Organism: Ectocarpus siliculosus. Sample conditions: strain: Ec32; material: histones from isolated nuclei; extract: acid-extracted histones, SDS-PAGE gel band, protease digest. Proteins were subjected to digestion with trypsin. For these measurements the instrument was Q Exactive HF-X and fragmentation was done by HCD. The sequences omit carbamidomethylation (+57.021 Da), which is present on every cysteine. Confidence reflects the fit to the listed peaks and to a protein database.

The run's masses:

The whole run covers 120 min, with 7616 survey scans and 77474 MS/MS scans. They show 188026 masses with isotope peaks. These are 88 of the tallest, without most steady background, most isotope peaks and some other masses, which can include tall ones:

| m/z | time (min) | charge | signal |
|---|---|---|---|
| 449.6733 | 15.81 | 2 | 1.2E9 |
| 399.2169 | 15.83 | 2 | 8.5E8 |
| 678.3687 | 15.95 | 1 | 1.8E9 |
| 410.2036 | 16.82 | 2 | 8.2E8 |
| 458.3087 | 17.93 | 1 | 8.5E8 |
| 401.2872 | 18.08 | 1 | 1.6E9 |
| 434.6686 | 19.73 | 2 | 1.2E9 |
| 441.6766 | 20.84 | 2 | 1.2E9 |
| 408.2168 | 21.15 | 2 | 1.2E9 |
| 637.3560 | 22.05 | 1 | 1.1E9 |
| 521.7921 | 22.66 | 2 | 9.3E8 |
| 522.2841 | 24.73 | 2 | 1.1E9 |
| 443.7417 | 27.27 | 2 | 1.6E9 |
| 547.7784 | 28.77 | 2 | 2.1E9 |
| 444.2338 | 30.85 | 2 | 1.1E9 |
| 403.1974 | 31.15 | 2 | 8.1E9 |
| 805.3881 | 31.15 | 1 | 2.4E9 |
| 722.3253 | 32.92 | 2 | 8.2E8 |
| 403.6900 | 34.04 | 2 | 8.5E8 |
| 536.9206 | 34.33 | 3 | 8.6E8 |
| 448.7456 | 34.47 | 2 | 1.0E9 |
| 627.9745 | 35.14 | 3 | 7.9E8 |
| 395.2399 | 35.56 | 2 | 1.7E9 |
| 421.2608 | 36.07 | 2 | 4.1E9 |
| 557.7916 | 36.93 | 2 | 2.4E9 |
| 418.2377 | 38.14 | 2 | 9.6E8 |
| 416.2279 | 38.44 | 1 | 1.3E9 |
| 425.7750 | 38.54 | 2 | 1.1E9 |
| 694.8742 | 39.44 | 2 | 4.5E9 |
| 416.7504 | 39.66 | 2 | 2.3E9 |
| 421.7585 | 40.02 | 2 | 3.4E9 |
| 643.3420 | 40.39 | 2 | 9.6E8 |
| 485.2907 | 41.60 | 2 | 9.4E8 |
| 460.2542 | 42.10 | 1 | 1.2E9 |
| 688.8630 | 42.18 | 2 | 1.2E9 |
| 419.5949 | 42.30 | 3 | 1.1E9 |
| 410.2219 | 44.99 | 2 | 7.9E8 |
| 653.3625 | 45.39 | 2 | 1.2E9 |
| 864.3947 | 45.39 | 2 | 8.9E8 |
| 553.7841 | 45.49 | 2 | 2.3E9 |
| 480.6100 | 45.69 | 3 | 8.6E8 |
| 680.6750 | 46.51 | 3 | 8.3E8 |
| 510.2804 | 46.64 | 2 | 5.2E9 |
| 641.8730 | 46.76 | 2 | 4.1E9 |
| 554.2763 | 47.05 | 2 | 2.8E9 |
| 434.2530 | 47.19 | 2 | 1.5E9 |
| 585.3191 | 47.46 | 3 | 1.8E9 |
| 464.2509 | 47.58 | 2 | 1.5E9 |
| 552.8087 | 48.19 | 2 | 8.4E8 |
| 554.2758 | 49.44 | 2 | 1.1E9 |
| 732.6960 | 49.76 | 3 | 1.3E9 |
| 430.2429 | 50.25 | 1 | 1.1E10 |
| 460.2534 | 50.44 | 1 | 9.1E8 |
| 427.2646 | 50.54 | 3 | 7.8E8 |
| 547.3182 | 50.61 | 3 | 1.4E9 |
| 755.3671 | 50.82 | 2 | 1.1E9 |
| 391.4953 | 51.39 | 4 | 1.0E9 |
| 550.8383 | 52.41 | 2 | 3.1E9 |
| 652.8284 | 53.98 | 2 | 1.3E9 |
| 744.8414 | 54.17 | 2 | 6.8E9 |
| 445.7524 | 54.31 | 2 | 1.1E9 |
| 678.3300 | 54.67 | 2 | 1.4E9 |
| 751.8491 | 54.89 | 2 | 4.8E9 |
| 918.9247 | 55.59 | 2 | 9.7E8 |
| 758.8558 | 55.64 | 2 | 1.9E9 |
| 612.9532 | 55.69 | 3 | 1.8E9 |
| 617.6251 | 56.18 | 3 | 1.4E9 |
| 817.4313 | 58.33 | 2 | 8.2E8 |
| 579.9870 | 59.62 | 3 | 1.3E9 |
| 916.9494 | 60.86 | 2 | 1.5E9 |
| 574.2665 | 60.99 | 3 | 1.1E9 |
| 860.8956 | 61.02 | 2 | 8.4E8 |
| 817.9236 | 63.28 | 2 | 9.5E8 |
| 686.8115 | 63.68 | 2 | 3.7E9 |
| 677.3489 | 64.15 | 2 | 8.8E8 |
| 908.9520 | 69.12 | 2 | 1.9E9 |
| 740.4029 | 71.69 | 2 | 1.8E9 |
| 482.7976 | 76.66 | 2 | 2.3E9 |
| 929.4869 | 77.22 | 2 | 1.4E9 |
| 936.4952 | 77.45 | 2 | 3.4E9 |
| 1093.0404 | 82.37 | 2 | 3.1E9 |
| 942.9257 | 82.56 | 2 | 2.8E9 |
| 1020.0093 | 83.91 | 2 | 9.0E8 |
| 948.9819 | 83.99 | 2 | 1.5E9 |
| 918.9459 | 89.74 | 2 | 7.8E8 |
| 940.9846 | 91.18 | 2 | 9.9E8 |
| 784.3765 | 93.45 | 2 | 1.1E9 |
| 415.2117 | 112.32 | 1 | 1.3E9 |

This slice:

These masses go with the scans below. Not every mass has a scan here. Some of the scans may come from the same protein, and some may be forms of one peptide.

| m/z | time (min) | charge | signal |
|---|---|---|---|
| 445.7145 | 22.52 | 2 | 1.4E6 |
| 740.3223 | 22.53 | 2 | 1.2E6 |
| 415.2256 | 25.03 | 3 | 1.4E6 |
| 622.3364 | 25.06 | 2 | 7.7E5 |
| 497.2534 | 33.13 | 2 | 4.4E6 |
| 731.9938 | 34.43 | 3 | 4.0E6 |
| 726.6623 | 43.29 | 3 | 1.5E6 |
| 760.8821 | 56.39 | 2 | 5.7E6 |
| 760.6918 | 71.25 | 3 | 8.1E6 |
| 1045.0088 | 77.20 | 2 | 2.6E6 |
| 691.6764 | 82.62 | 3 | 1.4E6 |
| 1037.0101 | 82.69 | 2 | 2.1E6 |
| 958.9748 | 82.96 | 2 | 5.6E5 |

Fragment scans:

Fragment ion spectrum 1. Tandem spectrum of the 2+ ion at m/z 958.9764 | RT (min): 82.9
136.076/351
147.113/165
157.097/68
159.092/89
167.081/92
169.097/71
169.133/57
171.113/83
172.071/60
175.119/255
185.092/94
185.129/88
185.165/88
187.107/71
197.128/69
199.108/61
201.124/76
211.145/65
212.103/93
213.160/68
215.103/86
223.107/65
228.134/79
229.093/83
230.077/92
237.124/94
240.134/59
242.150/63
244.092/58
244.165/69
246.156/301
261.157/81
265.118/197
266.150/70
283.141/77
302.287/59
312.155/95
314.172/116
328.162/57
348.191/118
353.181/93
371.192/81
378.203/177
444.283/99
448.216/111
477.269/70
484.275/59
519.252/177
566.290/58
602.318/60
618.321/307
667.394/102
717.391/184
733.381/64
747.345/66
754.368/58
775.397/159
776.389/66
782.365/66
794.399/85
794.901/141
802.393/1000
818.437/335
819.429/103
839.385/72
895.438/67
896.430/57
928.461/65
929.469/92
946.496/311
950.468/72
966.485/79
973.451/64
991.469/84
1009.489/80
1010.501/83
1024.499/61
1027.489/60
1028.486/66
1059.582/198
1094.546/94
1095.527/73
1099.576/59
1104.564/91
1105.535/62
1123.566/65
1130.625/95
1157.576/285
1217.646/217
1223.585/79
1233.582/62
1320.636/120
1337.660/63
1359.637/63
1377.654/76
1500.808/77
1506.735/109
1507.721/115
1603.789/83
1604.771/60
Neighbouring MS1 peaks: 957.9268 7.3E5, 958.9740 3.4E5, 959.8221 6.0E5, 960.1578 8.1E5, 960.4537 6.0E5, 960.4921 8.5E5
Annotated peaks: [(147.113, "y1"), (261.157, "y2"), (348.191, "y3"), (839.385, "y8"), (1094.546, "y11"), (1223.585, "y12"), (1506.735, "y14"), (1603.789, "y15"), (802.393, "y15++"), (215.103, "b2"), (314.172, "b3"), (187.107, "a2"), (950.468, "p-NH3++"), (312.155, "int(DVP)"), (159.092, "Imm-W")]
Sequences that fit:
1) VDVPPWEAALMSSSVSNK (0.99)

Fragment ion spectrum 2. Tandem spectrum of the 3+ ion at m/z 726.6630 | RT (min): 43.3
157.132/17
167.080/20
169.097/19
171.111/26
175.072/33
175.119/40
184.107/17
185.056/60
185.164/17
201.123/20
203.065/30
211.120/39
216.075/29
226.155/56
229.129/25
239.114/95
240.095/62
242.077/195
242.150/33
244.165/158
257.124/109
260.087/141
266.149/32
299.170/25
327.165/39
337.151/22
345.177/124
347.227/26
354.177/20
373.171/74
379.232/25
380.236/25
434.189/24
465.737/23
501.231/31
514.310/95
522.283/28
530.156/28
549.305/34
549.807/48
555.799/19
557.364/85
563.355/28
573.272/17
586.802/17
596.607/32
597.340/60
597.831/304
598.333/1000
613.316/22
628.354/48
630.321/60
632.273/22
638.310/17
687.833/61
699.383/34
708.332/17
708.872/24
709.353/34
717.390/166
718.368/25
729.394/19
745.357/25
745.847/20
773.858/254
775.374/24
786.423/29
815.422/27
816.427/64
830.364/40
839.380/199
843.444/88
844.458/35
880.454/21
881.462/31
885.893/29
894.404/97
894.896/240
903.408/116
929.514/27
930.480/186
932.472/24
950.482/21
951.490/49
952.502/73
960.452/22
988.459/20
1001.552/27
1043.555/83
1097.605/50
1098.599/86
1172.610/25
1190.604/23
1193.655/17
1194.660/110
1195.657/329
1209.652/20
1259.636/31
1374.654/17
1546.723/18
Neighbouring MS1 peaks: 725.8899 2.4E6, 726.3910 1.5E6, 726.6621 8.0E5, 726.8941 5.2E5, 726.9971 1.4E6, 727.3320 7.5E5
Annotated peaks: [(514.310, "y4"), (628.354, "y5"), (699.383, "y6"), (786.423, "y7"), (843.444, "y8"), (930.480, "y9"), (465.737, "y9++"), (1043.555, "y10"), (522.283, "y10++"), (1172.610, "y11"), (586.802, "y11++"), (1259.636, "y12"), (630.321, "y12++"), (1374.654, "y13"), (687.833, "y13++"), (745.357, "y14++"), (1546.723, "y15"), (773.858, "y15++"), (839.380, "y16++"), (903.408, "y17++"), (988.459, "y19++"), (203.065, "b2"), (260.087, "b3"), (373.171, "b4"), (501.231, "b5"), (632.273, "b6"), (830.364, "y16-H2O++"), (894.404, "y17-H2O++"), (894.896, "y17-NH3++"), (185.056, "b2-H2O"), (242.077, "b3-H2O"), (175.072, "a2"), (345.177, "a4"), (299.170, "int(GIQ)")]
Sequences that fit:
1) DSGIQMGDDSELSGSANPNRK (0.99)

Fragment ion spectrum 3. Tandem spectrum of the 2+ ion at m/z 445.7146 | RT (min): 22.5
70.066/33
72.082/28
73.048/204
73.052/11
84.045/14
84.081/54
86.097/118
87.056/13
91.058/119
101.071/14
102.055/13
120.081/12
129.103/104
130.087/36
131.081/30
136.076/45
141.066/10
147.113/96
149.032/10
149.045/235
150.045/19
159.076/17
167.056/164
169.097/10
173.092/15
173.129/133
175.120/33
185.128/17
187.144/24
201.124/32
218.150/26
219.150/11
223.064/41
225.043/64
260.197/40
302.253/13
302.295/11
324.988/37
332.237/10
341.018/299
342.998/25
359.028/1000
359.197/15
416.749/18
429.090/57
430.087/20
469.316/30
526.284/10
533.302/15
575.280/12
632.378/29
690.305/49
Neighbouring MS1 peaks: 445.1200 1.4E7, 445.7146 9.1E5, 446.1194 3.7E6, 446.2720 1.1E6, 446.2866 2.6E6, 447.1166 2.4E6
Annotated peaks: [(175.120, "y1"), (575.280, "y5"), (690.305, "y6"), (201.124, "b2"), (173.129, "a2"), (84.045, "Imm-E-H2O"), (86.097, "Imm-L/I"), (102.055, "Imm-E")]
Sequences that fit:
1) SIDEEAAR (0.30)

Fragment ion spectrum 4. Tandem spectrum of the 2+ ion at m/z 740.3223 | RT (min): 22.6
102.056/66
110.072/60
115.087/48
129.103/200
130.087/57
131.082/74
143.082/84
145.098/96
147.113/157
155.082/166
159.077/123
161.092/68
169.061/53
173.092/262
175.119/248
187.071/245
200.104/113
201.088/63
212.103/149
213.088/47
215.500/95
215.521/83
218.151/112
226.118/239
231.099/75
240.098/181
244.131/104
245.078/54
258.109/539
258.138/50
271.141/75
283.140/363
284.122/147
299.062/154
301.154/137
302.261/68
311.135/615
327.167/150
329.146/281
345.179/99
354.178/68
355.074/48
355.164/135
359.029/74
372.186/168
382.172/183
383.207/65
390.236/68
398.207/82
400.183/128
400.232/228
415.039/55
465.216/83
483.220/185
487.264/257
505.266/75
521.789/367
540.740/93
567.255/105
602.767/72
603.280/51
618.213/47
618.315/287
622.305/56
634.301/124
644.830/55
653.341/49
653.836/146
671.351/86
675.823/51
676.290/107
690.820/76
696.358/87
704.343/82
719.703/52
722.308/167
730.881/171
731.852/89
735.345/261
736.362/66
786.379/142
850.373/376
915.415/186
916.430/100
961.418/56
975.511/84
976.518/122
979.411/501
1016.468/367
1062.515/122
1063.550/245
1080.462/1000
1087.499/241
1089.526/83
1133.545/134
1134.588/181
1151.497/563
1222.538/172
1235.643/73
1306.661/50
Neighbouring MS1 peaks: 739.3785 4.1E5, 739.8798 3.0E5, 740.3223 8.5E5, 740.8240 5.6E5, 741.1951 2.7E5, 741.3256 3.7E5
Annotated peaks: [(175.119, "y1"), (400.232, "y3"), (487.264, "y4"), (634.301, "y5"), (735.345, "y6"), (850.373, "y7"), (979.411, "y8"), (1080.462, "y9"), (540.740, "y9++"), (1151.497, "y10"), (1222.538, "y11"), (187.071, "b2"), (258.109, "b3"), (329.146, "b4"), (400.183, "b5"), (383.207, "y3-NH3"), (671.351, "y6-CH4SO"), (786.379, "y7-CH4SO"), (915.415, "y8-CH4SO"), (1016.468, "y9-CH4SO"), (1087.499, "y10-CH4SO"), (602.767, "y11-H2O++"), (169.061, "b2-H2O"), (240.098, "b3-H2O"), (311.135, "b4-H2O"), (382.172, "b5-H2O"), (483.220, "b6-H2O"), (102.056, "a1"), (159.077, "a2"), (372.186, "a5"), (115.087, "int(AA-CO)"), (143.082, "int(AA)"), (145.098, "int(AT-CO)"), (155.082, "int(AT-H2O)"), (173.092, "int(AT)"), (200.104, "int(GAA)"), (213.088, "int(TE-H2O)"), (226.118, "int(PQ)"), (231.099, "int(TE)"), (244.131, "int(AAT)"), (245.078, "int(ED)"), (271.141, "int(GAAA)")]
Sequences that fit:
1) EGAAATEDTM[Oxidation]SPQR (0.99)

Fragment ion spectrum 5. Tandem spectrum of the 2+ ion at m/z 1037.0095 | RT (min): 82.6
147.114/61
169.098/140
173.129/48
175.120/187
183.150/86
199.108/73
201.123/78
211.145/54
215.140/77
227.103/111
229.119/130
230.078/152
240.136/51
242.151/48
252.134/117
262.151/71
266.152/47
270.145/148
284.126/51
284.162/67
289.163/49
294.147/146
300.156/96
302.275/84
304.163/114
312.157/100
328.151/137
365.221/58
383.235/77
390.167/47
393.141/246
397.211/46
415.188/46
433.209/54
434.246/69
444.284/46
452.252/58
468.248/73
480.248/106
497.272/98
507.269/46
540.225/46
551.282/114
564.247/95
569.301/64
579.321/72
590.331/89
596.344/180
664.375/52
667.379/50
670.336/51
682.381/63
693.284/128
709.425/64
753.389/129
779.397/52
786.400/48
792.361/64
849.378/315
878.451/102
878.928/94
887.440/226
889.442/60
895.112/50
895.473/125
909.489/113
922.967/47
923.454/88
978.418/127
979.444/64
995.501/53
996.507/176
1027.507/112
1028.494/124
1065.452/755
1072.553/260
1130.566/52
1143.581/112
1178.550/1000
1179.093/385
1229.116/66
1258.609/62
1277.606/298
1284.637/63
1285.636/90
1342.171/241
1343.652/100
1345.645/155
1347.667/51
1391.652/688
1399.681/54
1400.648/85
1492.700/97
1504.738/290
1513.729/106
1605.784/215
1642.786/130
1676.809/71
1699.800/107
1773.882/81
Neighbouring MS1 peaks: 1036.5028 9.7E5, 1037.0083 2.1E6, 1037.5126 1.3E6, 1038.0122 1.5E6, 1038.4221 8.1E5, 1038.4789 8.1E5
Annotated peaks: [(175.120, "y1"), (304.163, "y2"), (433.209, "y3"), (564.247, "y4"), (693.284, "y5"), (792.361, "y6"), (849.378, "y7"), (978.418, "y8"), (1065.452, "y9"), (1178.550, "y10"), (1277.606, "y11"), (1391.652, "y12"), (1504.738, "y13"), (1605.784, "y14"), (1676.809, "y15"), (1773.882, "y16"), (887.440, "y16++"), (922.967, "y17++"), (229.119, "b2"), (300.156, "b3"), (397.211, "b4"), (468.248, "b5"), (569.301, "b6"), (682.381, "b7"), (415.188, "y3-H2O"), (878.928, "y16-NH3++"), (551.282, "b6-H2O"), (664.375, "b7-H2O"), (779.397, "b8-NH3"), (878.451, "b9-NH3"), (201.123, "a2"), (1028.494, "p-NH3++"), (169.098, "int(AP)"), (215.140, "int(TL)"), (240.136, "int(APA)"), (252.134, "int(PAT-H2O)"), (270.145, "int(PAT)"), (284.126, "int(DAP)"), (497.272, "int(PATLN)"), (596.344, "int(PATLNV)")]
Sequences that fit:
1) LDAPATLNVISEGVEMEER (0.99)

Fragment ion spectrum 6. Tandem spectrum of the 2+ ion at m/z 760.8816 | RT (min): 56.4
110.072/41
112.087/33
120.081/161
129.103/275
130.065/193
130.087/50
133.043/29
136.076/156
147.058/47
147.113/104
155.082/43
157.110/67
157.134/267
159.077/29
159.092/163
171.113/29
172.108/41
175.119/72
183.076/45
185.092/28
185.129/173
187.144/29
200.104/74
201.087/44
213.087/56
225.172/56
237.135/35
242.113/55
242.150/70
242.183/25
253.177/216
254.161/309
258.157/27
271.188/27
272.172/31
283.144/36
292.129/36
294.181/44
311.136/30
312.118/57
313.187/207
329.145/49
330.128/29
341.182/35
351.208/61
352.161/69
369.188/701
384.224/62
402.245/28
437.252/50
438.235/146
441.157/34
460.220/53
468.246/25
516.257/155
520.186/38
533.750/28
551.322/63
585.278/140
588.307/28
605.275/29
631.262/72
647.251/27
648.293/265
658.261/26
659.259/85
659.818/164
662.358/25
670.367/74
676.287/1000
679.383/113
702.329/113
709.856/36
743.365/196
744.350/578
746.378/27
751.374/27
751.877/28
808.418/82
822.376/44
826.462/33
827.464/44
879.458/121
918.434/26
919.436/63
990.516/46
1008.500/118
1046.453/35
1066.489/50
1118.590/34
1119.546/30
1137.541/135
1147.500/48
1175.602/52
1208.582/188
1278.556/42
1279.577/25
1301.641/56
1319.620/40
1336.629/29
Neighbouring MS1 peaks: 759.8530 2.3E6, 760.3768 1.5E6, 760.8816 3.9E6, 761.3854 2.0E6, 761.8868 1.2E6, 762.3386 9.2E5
Annotated peaks: [(147.113, "y1"), (294.181, "y2"), (351.208, "y3"), (438.235, "y4"), (551.322, "y5"), (679.383, "y6"), (808.418, "y7"), (879.458, "y8"), (1008.500, "y9"), (1137.541, "y10"), (1208.582, "y11"), (1336.629, "y12"), (185.129, "b2"), (313.187, "b3"), (384.224, "b4"), (129.103, "y1-H2O"), (130.087, "y1-NH3"), (662.358, "y6-NH3"), (1119.546, "y10-H2O"), (1319.620, "y12-NH3"), (659.818, "y12-H2O++"), (157.134, "a2"), (751.877, "p-H2O++"), (292.129, "int(SGF)"), (311.136, "int(QAE-H2O)"), (312.118, "int(AEE-H2O)"), (329.145, "int(QAE)"), (330.128, "int(AEE)"), (120.081, "Imm-F")]
Sequences that fit:
1) ALQAEEAEQLSGFK (0.99)

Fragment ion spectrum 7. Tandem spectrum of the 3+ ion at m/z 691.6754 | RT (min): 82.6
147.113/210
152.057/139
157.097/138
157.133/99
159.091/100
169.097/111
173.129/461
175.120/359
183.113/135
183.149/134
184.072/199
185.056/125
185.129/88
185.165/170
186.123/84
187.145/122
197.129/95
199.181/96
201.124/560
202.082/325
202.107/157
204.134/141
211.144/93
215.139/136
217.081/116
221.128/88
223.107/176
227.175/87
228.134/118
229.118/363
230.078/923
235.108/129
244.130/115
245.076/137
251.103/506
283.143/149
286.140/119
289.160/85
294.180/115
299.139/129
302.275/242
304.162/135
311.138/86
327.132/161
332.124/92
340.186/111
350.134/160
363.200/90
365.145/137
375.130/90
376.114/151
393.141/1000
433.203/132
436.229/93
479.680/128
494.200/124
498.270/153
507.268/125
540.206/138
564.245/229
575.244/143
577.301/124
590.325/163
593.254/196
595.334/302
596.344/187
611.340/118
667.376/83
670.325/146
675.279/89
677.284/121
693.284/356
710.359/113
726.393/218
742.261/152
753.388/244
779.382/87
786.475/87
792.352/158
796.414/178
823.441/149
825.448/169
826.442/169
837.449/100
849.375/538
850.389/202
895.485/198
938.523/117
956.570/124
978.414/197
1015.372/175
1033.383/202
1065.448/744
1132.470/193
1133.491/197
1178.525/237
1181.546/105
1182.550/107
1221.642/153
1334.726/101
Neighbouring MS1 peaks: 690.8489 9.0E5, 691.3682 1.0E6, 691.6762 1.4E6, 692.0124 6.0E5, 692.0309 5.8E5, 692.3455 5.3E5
Same neutral mass as scan 5, in a different charge state and at about the same time. The peaks in common include scan 5's y3, y4, y5, y6, y7, y8, y9 and y10.
Annotated peaks: [(175.120, "y1"), (304.162, "y2"), (433.203, "y3"), (564.245, "y4"), (693.284, "y5"), (792.352, "y6"), (849.375, "y7"), (978.414, "y8"), (1065.448, "y9"), (1178.525, "y10"), (229.118, "b2"), (796.414, "b8"), (895.485, "b9"), (675.279, "y5-H2O"), (779.382, "b8-NH3"), (201.124, "a2"), (286.140, "int(EGV)")]
Sequences that fit:
1) LDAPATLNVISEGVEMEER (0.99)

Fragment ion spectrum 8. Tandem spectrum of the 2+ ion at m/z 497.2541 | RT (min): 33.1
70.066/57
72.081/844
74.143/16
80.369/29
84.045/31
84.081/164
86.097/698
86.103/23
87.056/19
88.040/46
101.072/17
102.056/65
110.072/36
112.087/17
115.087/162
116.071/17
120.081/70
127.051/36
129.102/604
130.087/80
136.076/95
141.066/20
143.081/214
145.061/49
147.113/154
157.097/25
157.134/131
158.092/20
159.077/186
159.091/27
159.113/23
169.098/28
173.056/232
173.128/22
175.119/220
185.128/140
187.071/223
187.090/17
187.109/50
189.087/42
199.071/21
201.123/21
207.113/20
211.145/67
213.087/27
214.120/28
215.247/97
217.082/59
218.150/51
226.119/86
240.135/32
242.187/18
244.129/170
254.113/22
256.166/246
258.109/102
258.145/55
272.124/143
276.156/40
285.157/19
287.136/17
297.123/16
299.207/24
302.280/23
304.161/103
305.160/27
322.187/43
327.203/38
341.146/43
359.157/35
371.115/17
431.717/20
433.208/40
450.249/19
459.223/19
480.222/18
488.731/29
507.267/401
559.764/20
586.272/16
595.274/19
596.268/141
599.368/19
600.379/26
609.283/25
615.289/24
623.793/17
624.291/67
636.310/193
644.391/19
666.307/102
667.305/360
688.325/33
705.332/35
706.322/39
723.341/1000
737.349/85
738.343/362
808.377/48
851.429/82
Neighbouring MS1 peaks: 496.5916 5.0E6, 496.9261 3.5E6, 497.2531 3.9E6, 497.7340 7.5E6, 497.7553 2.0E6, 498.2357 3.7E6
Annotated peaks: [(175.119, "y1"), (304.161, "y2"), (433.208, "y3"), (596.268, "y4"), (667.305, "y5"), (738.343, "y6"), (851.429, "y7"), (143.081, "b2"), (256.166, "b3"), (327.203, "b4"), (158.092, "y1-NH3"), (287.136, "y2-NH3"), (115.087, "a2"), (299.207, "a4"), (84.045, "Imm-E-H2O"), (86.097, "Imm-L/I"), (102.056, "Imm-E"), (112.087, "Imm-R-NH3"), (136.076, "Imm-Y")]
Sequences that fit:
1) AALAAYEER (0.99)
Probable second peptide in the scan: DGVSEGQFR/2 at m/z 497.73, with b2 173.056, b3 272.124, y2 322.187, b4 359.157, y3 450.249, y4 507.267, y5 636.310, y6 723.341

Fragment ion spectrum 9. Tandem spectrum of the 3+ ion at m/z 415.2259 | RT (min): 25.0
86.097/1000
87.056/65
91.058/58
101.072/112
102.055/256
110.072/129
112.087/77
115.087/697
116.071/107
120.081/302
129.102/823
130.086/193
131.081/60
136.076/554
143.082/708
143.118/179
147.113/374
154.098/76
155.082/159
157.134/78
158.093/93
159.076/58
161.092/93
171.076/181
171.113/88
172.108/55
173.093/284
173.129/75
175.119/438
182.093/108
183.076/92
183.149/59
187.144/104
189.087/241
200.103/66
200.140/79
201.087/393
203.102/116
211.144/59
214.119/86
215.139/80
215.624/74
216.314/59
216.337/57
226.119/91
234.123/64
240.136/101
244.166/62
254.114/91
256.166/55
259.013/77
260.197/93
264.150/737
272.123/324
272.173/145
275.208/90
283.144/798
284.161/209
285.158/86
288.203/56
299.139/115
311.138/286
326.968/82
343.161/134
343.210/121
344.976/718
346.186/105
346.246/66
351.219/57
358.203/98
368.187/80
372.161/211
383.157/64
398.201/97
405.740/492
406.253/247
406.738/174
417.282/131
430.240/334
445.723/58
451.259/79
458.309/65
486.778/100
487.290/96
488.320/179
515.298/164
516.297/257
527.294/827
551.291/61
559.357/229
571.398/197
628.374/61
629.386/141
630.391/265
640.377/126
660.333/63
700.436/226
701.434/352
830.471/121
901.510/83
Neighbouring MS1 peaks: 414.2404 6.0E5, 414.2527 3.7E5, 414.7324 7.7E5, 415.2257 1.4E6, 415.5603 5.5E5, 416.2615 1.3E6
Annotated peaks: [(147.113, "y1"), (275.208, "y2"), (346.246, "y3"), (417.282, "y4"), (488.320, "y5"), (559.357, "y6"), (630.391, "y7"), (701.434, "y8"), (351.219, "y8++"), (830.471, "y9"), (901.510, "y10"), (451.259, "y10++"), (486.778, "y11++"), (143.082, "b2"), (272.123, "b3"), (343.161, "b4"), (129.102, "y1-H2O"), (130.086, "y1-NH3"), (406.738, "y9-H2O++"), (254.114, "b3-H2O"), (115.087, "a2"), (214.119, "int(AAA)"), (285.158, "int(AAAA)"), (102.055, "Imm-E")]
Sequences that fit:
1) AAEAAEAAAAAAKK (0.99)

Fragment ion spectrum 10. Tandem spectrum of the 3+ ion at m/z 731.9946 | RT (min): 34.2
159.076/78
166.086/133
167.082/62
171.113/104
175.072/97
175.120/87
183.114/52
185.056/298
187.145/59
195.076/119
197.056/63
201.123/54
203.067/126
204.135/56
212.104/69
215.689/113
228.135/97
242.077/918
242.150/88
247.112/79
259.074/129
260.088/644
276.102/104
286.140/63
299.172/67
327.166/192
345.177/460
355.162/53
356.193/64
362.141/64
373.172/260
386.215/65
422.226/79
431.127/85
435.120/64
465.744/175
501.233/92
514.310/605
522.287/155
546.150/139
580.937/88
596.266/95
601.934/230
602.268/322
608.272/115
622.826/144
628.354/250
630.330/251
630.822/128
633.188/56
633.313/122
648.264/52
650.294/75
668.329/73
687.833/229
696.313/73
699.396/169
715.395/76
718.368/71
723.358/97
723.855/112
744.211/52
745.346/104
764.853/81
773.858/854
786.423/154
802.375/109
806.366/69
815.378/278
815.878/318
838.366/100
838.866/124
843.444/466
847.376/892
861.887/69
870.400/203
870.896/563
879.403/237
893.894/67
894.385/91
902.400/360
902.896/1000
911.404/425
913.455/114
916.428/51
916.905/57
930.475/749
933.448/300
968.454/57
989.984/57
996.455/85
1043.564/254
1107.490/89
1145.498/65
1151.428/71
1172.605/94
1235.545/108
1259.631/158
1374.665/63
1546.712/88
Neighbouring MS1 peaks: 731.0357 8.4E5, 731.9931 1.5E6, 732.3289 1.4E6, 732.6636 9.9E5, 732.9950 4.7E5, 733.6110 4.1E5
Against scan 2, the neutral mass is about 15.99 Da heavier. Recurring here: scan 2's y10++, y11, y12, y13, y13++, y14++, y15 and y15++. Moved by the same mass, divided by the ion's charge: scan 2's b6 to 648.264, y16++ to 847.376, y17++ to 911.404, y19++ to 996.455.
Annotated peaks: [(514.310, "y4"), (628.354, "y5"), (699.396, "y6"), (786.423, "y7"), (843.444, "y8"), (422.226, "y8++"), (930.475, "y9"), (465.744, "y9++"), (1043.564, "y10"), (522.287, "y10++"), (1172.605, "y11"), (1259.631, "y12"), (1374.665, "y13"), (687.833, "y13++"), (745.346, "y14++"), (1546.712, "y15"), (773.858, "y15++"), (847.376, "y16++"), (911.404, "y17++"), (996.455, "y19++"), (203.067, "b2"), (260.088, "b3"), (373.172, "b4"), (501.233, "b5"), (648.264, "b6"), (1151.428, "b11"), (913.455, "y9-NH3"), (764.853, "y15-H2O++"), (815.378, "y16-CH4SO++"), (838.366, "y16-H2O++"), (838.866, "y16-NH3++"), (879.403, "y17-CH4SO++"), (902.400, "y17-H2O++"), (902.896, "y17-NH3++"), (185.056, "b2-H2O"), (242.077, "b3-H2O"), (355.162, "b4-H2O"), (175.072, "a2"), (345.177, "a4"), (159.076, "int(SA)"), (171.113, "int(GI)"), (183.114, "int(LS-H2O)"), (201.123, "int(LS)"), (212.104, "int(NP)"), (242.150, "int(IQ)"), (276.102, "int(QM[Oxidation])"), (299.172, "int(GIQ)"), (435.120, "int(M[Oxidation]GDD)"), (815.878, "y16-CH4SO++ isotope")]
Sequences that fit:
1) DSGIQM[Oxidation]GDDSELSGSANPNRK (0.99)

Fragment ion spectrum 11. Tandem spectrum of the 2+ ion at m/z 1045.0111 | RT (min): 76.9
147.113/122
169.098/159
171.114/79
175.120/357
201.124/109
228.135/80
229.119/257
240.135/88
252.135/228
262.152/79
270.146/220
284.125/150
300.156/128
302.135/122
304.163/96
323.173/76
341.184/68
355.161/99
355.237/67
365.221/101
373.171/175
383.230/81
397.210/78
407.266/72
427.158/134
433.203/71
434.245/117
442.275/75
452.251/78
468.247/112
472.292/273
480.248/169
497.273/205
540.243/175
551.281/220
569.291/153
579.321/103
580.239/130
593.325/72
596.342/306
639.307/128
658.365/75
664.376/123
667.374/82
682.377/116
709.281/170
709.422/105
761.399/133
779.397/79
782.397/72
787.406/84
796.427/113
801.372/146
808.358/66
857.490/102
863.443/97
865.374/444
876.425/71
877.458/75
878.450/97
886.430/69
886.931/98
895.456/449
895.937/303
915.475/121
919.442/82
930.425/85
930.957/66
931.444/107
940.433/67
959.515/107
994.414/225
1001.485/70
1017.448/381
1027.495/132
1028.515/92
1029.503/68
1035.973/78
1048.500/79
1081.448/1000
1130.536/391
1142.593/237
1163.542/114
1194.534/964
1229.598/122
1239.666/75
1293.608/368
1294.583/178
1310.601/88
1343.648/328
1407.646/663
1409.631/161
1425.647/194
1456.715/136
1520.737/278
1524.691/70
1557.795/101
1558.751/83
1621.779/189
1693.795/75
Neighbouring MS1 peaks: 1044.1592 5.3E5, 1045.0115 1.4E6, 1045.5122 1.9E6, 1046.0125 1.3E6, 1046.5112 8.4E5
Against scan 5, this peptide measures about 16.00 Da heavier. Recurring here: scan 5's b3, b4, b5, b6, b7, y1, y2 and y3. Shifted by that mass: scan 5's y4 to 580.239, y5 to 709.281, y6 to 808.358, y7 to 865.374, y8 to 994.414.
Annotated peaks: [(175.120, "y1"), (304.163, "y2"), (433.203, "y3"), (580.239, "y4"), (709.281, "y5"), (808.358, "y6"), (865.374, "y7"), (994.414, "y8"), (1081.448, "y9"), (1194.534, "y10"), (1293.608, "y11"), (1407.646, "y12"), (1520.737, "y13"), (1621.779, "y14"), (930.957, "y17++"), (229.119, "b2"), (300.156, "b3"), (397.210, "b4"), (468.247, "b5"), (569.291, "b6"), (682.377, "b7"), (796.427, "b8"), (801.372, "y7-CH4SO"), (930.425, "y8-CH4SO"), (1017.448, "y9-CH4SO"), (1130.536, "y10-CH4SO"), (1229.598, "y11-CH4SO"), (1343.648, "y12-CH4SO"), (886.430, "y16-H2O++"), (886.931, "y16-NH3++"), (551.281, "b6-H2O"), (664.376, "b7-H2O"), (779.397, "b8-NH3"), (878.450, "b9-NH3"), (201.124, "a2"), (169.098, "int(AP)"), (228.135, "int(LN)"), (240.135, "int(APA)"), (252.135, "int(PAT-H2O)"), (270.146, "int(PAT)"), (284.125, "int(DAP)"), (341.184, "int(APAT)"), (355.161, "int(DAPA)"), (373.171, "int(SEGV)"), (383.230, "int(PATL)"), (497.273, "int(PATLN)"), (596.342, "int(PATLNV)")]
Sequences that fit:
1) LDAPATLNVISEGVEM[Oxidation]EER (0.99)

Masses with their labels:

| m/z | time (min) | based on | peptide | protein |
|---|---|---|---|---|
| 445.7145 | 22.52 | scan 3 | SIDEEAAR (only a guess) | CS domain-containing protein (Partial) (D8LKA9), if the peptide is right |
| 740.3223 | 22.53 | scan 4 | EGAAATEDTM[Oxidation]SPQR | CS domain-containing protein (Partial) (D8LKA9) |
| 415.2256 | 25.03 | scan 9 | AAEAAEAAAAAAKK | Uncharacterized protein (D7G657) |
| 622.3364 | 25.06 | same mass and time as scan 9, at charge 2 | AAEAAEAAAAAAKK | Uncharacterized protein (D7G657) |
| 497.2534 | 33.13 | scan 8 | AALAAYEER | Uncharacterized protein (D7G657) |
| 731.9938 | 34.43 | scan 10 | DSGIQM[Oxidation]GDDSELSGSANPNRK | Uncharacterized protein (D7G657) |
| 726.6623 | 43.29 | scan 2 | DSGIQMGDDSELSGSANPNRK | Uncharacterized protein (D7G657) |
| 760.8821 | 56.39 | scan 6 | ALQAEEAEQLSGFK | Uncharacterized protein (D7G657) |
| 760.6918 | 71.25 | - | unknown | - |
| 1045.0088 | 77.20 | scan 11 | LDAPATLNVISEGVEM[Oxidation]EER | CS domain-containing protein (Partial) (D8LKA9) |
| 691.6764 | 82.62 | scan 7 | LDAPATLNVISEGVEMEER | CS domain-containing protein (Partial) (D8LKA9) |
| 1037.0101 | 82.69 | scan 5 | LDAPATLNVISEGVEMEER | CS domain-containing protein (Partial) (D8LKA9) |
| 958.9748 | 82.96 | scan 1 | VDVPPWEAALMSSSVSNK | Uncharacterized protein (D7G657) |

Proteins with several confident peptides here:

- Scans 1, 2, 6, 8, 9 and 10: 5 peptides of Uncharacterized protein (Esi_0071_0111, D7G657). These scans cover residues 75-88, 97-114, 148-168, 207-215 and 253-266 of its 266 residues.
- Scans 4, 5, 7 and 11: 2 peptides of CS domain-containing protein (Partial) (Esi_0292_0013, D8LKA9). These scans cover residues 145-163 and 288-301 of its 383 residues. Scan 3 may belong here too.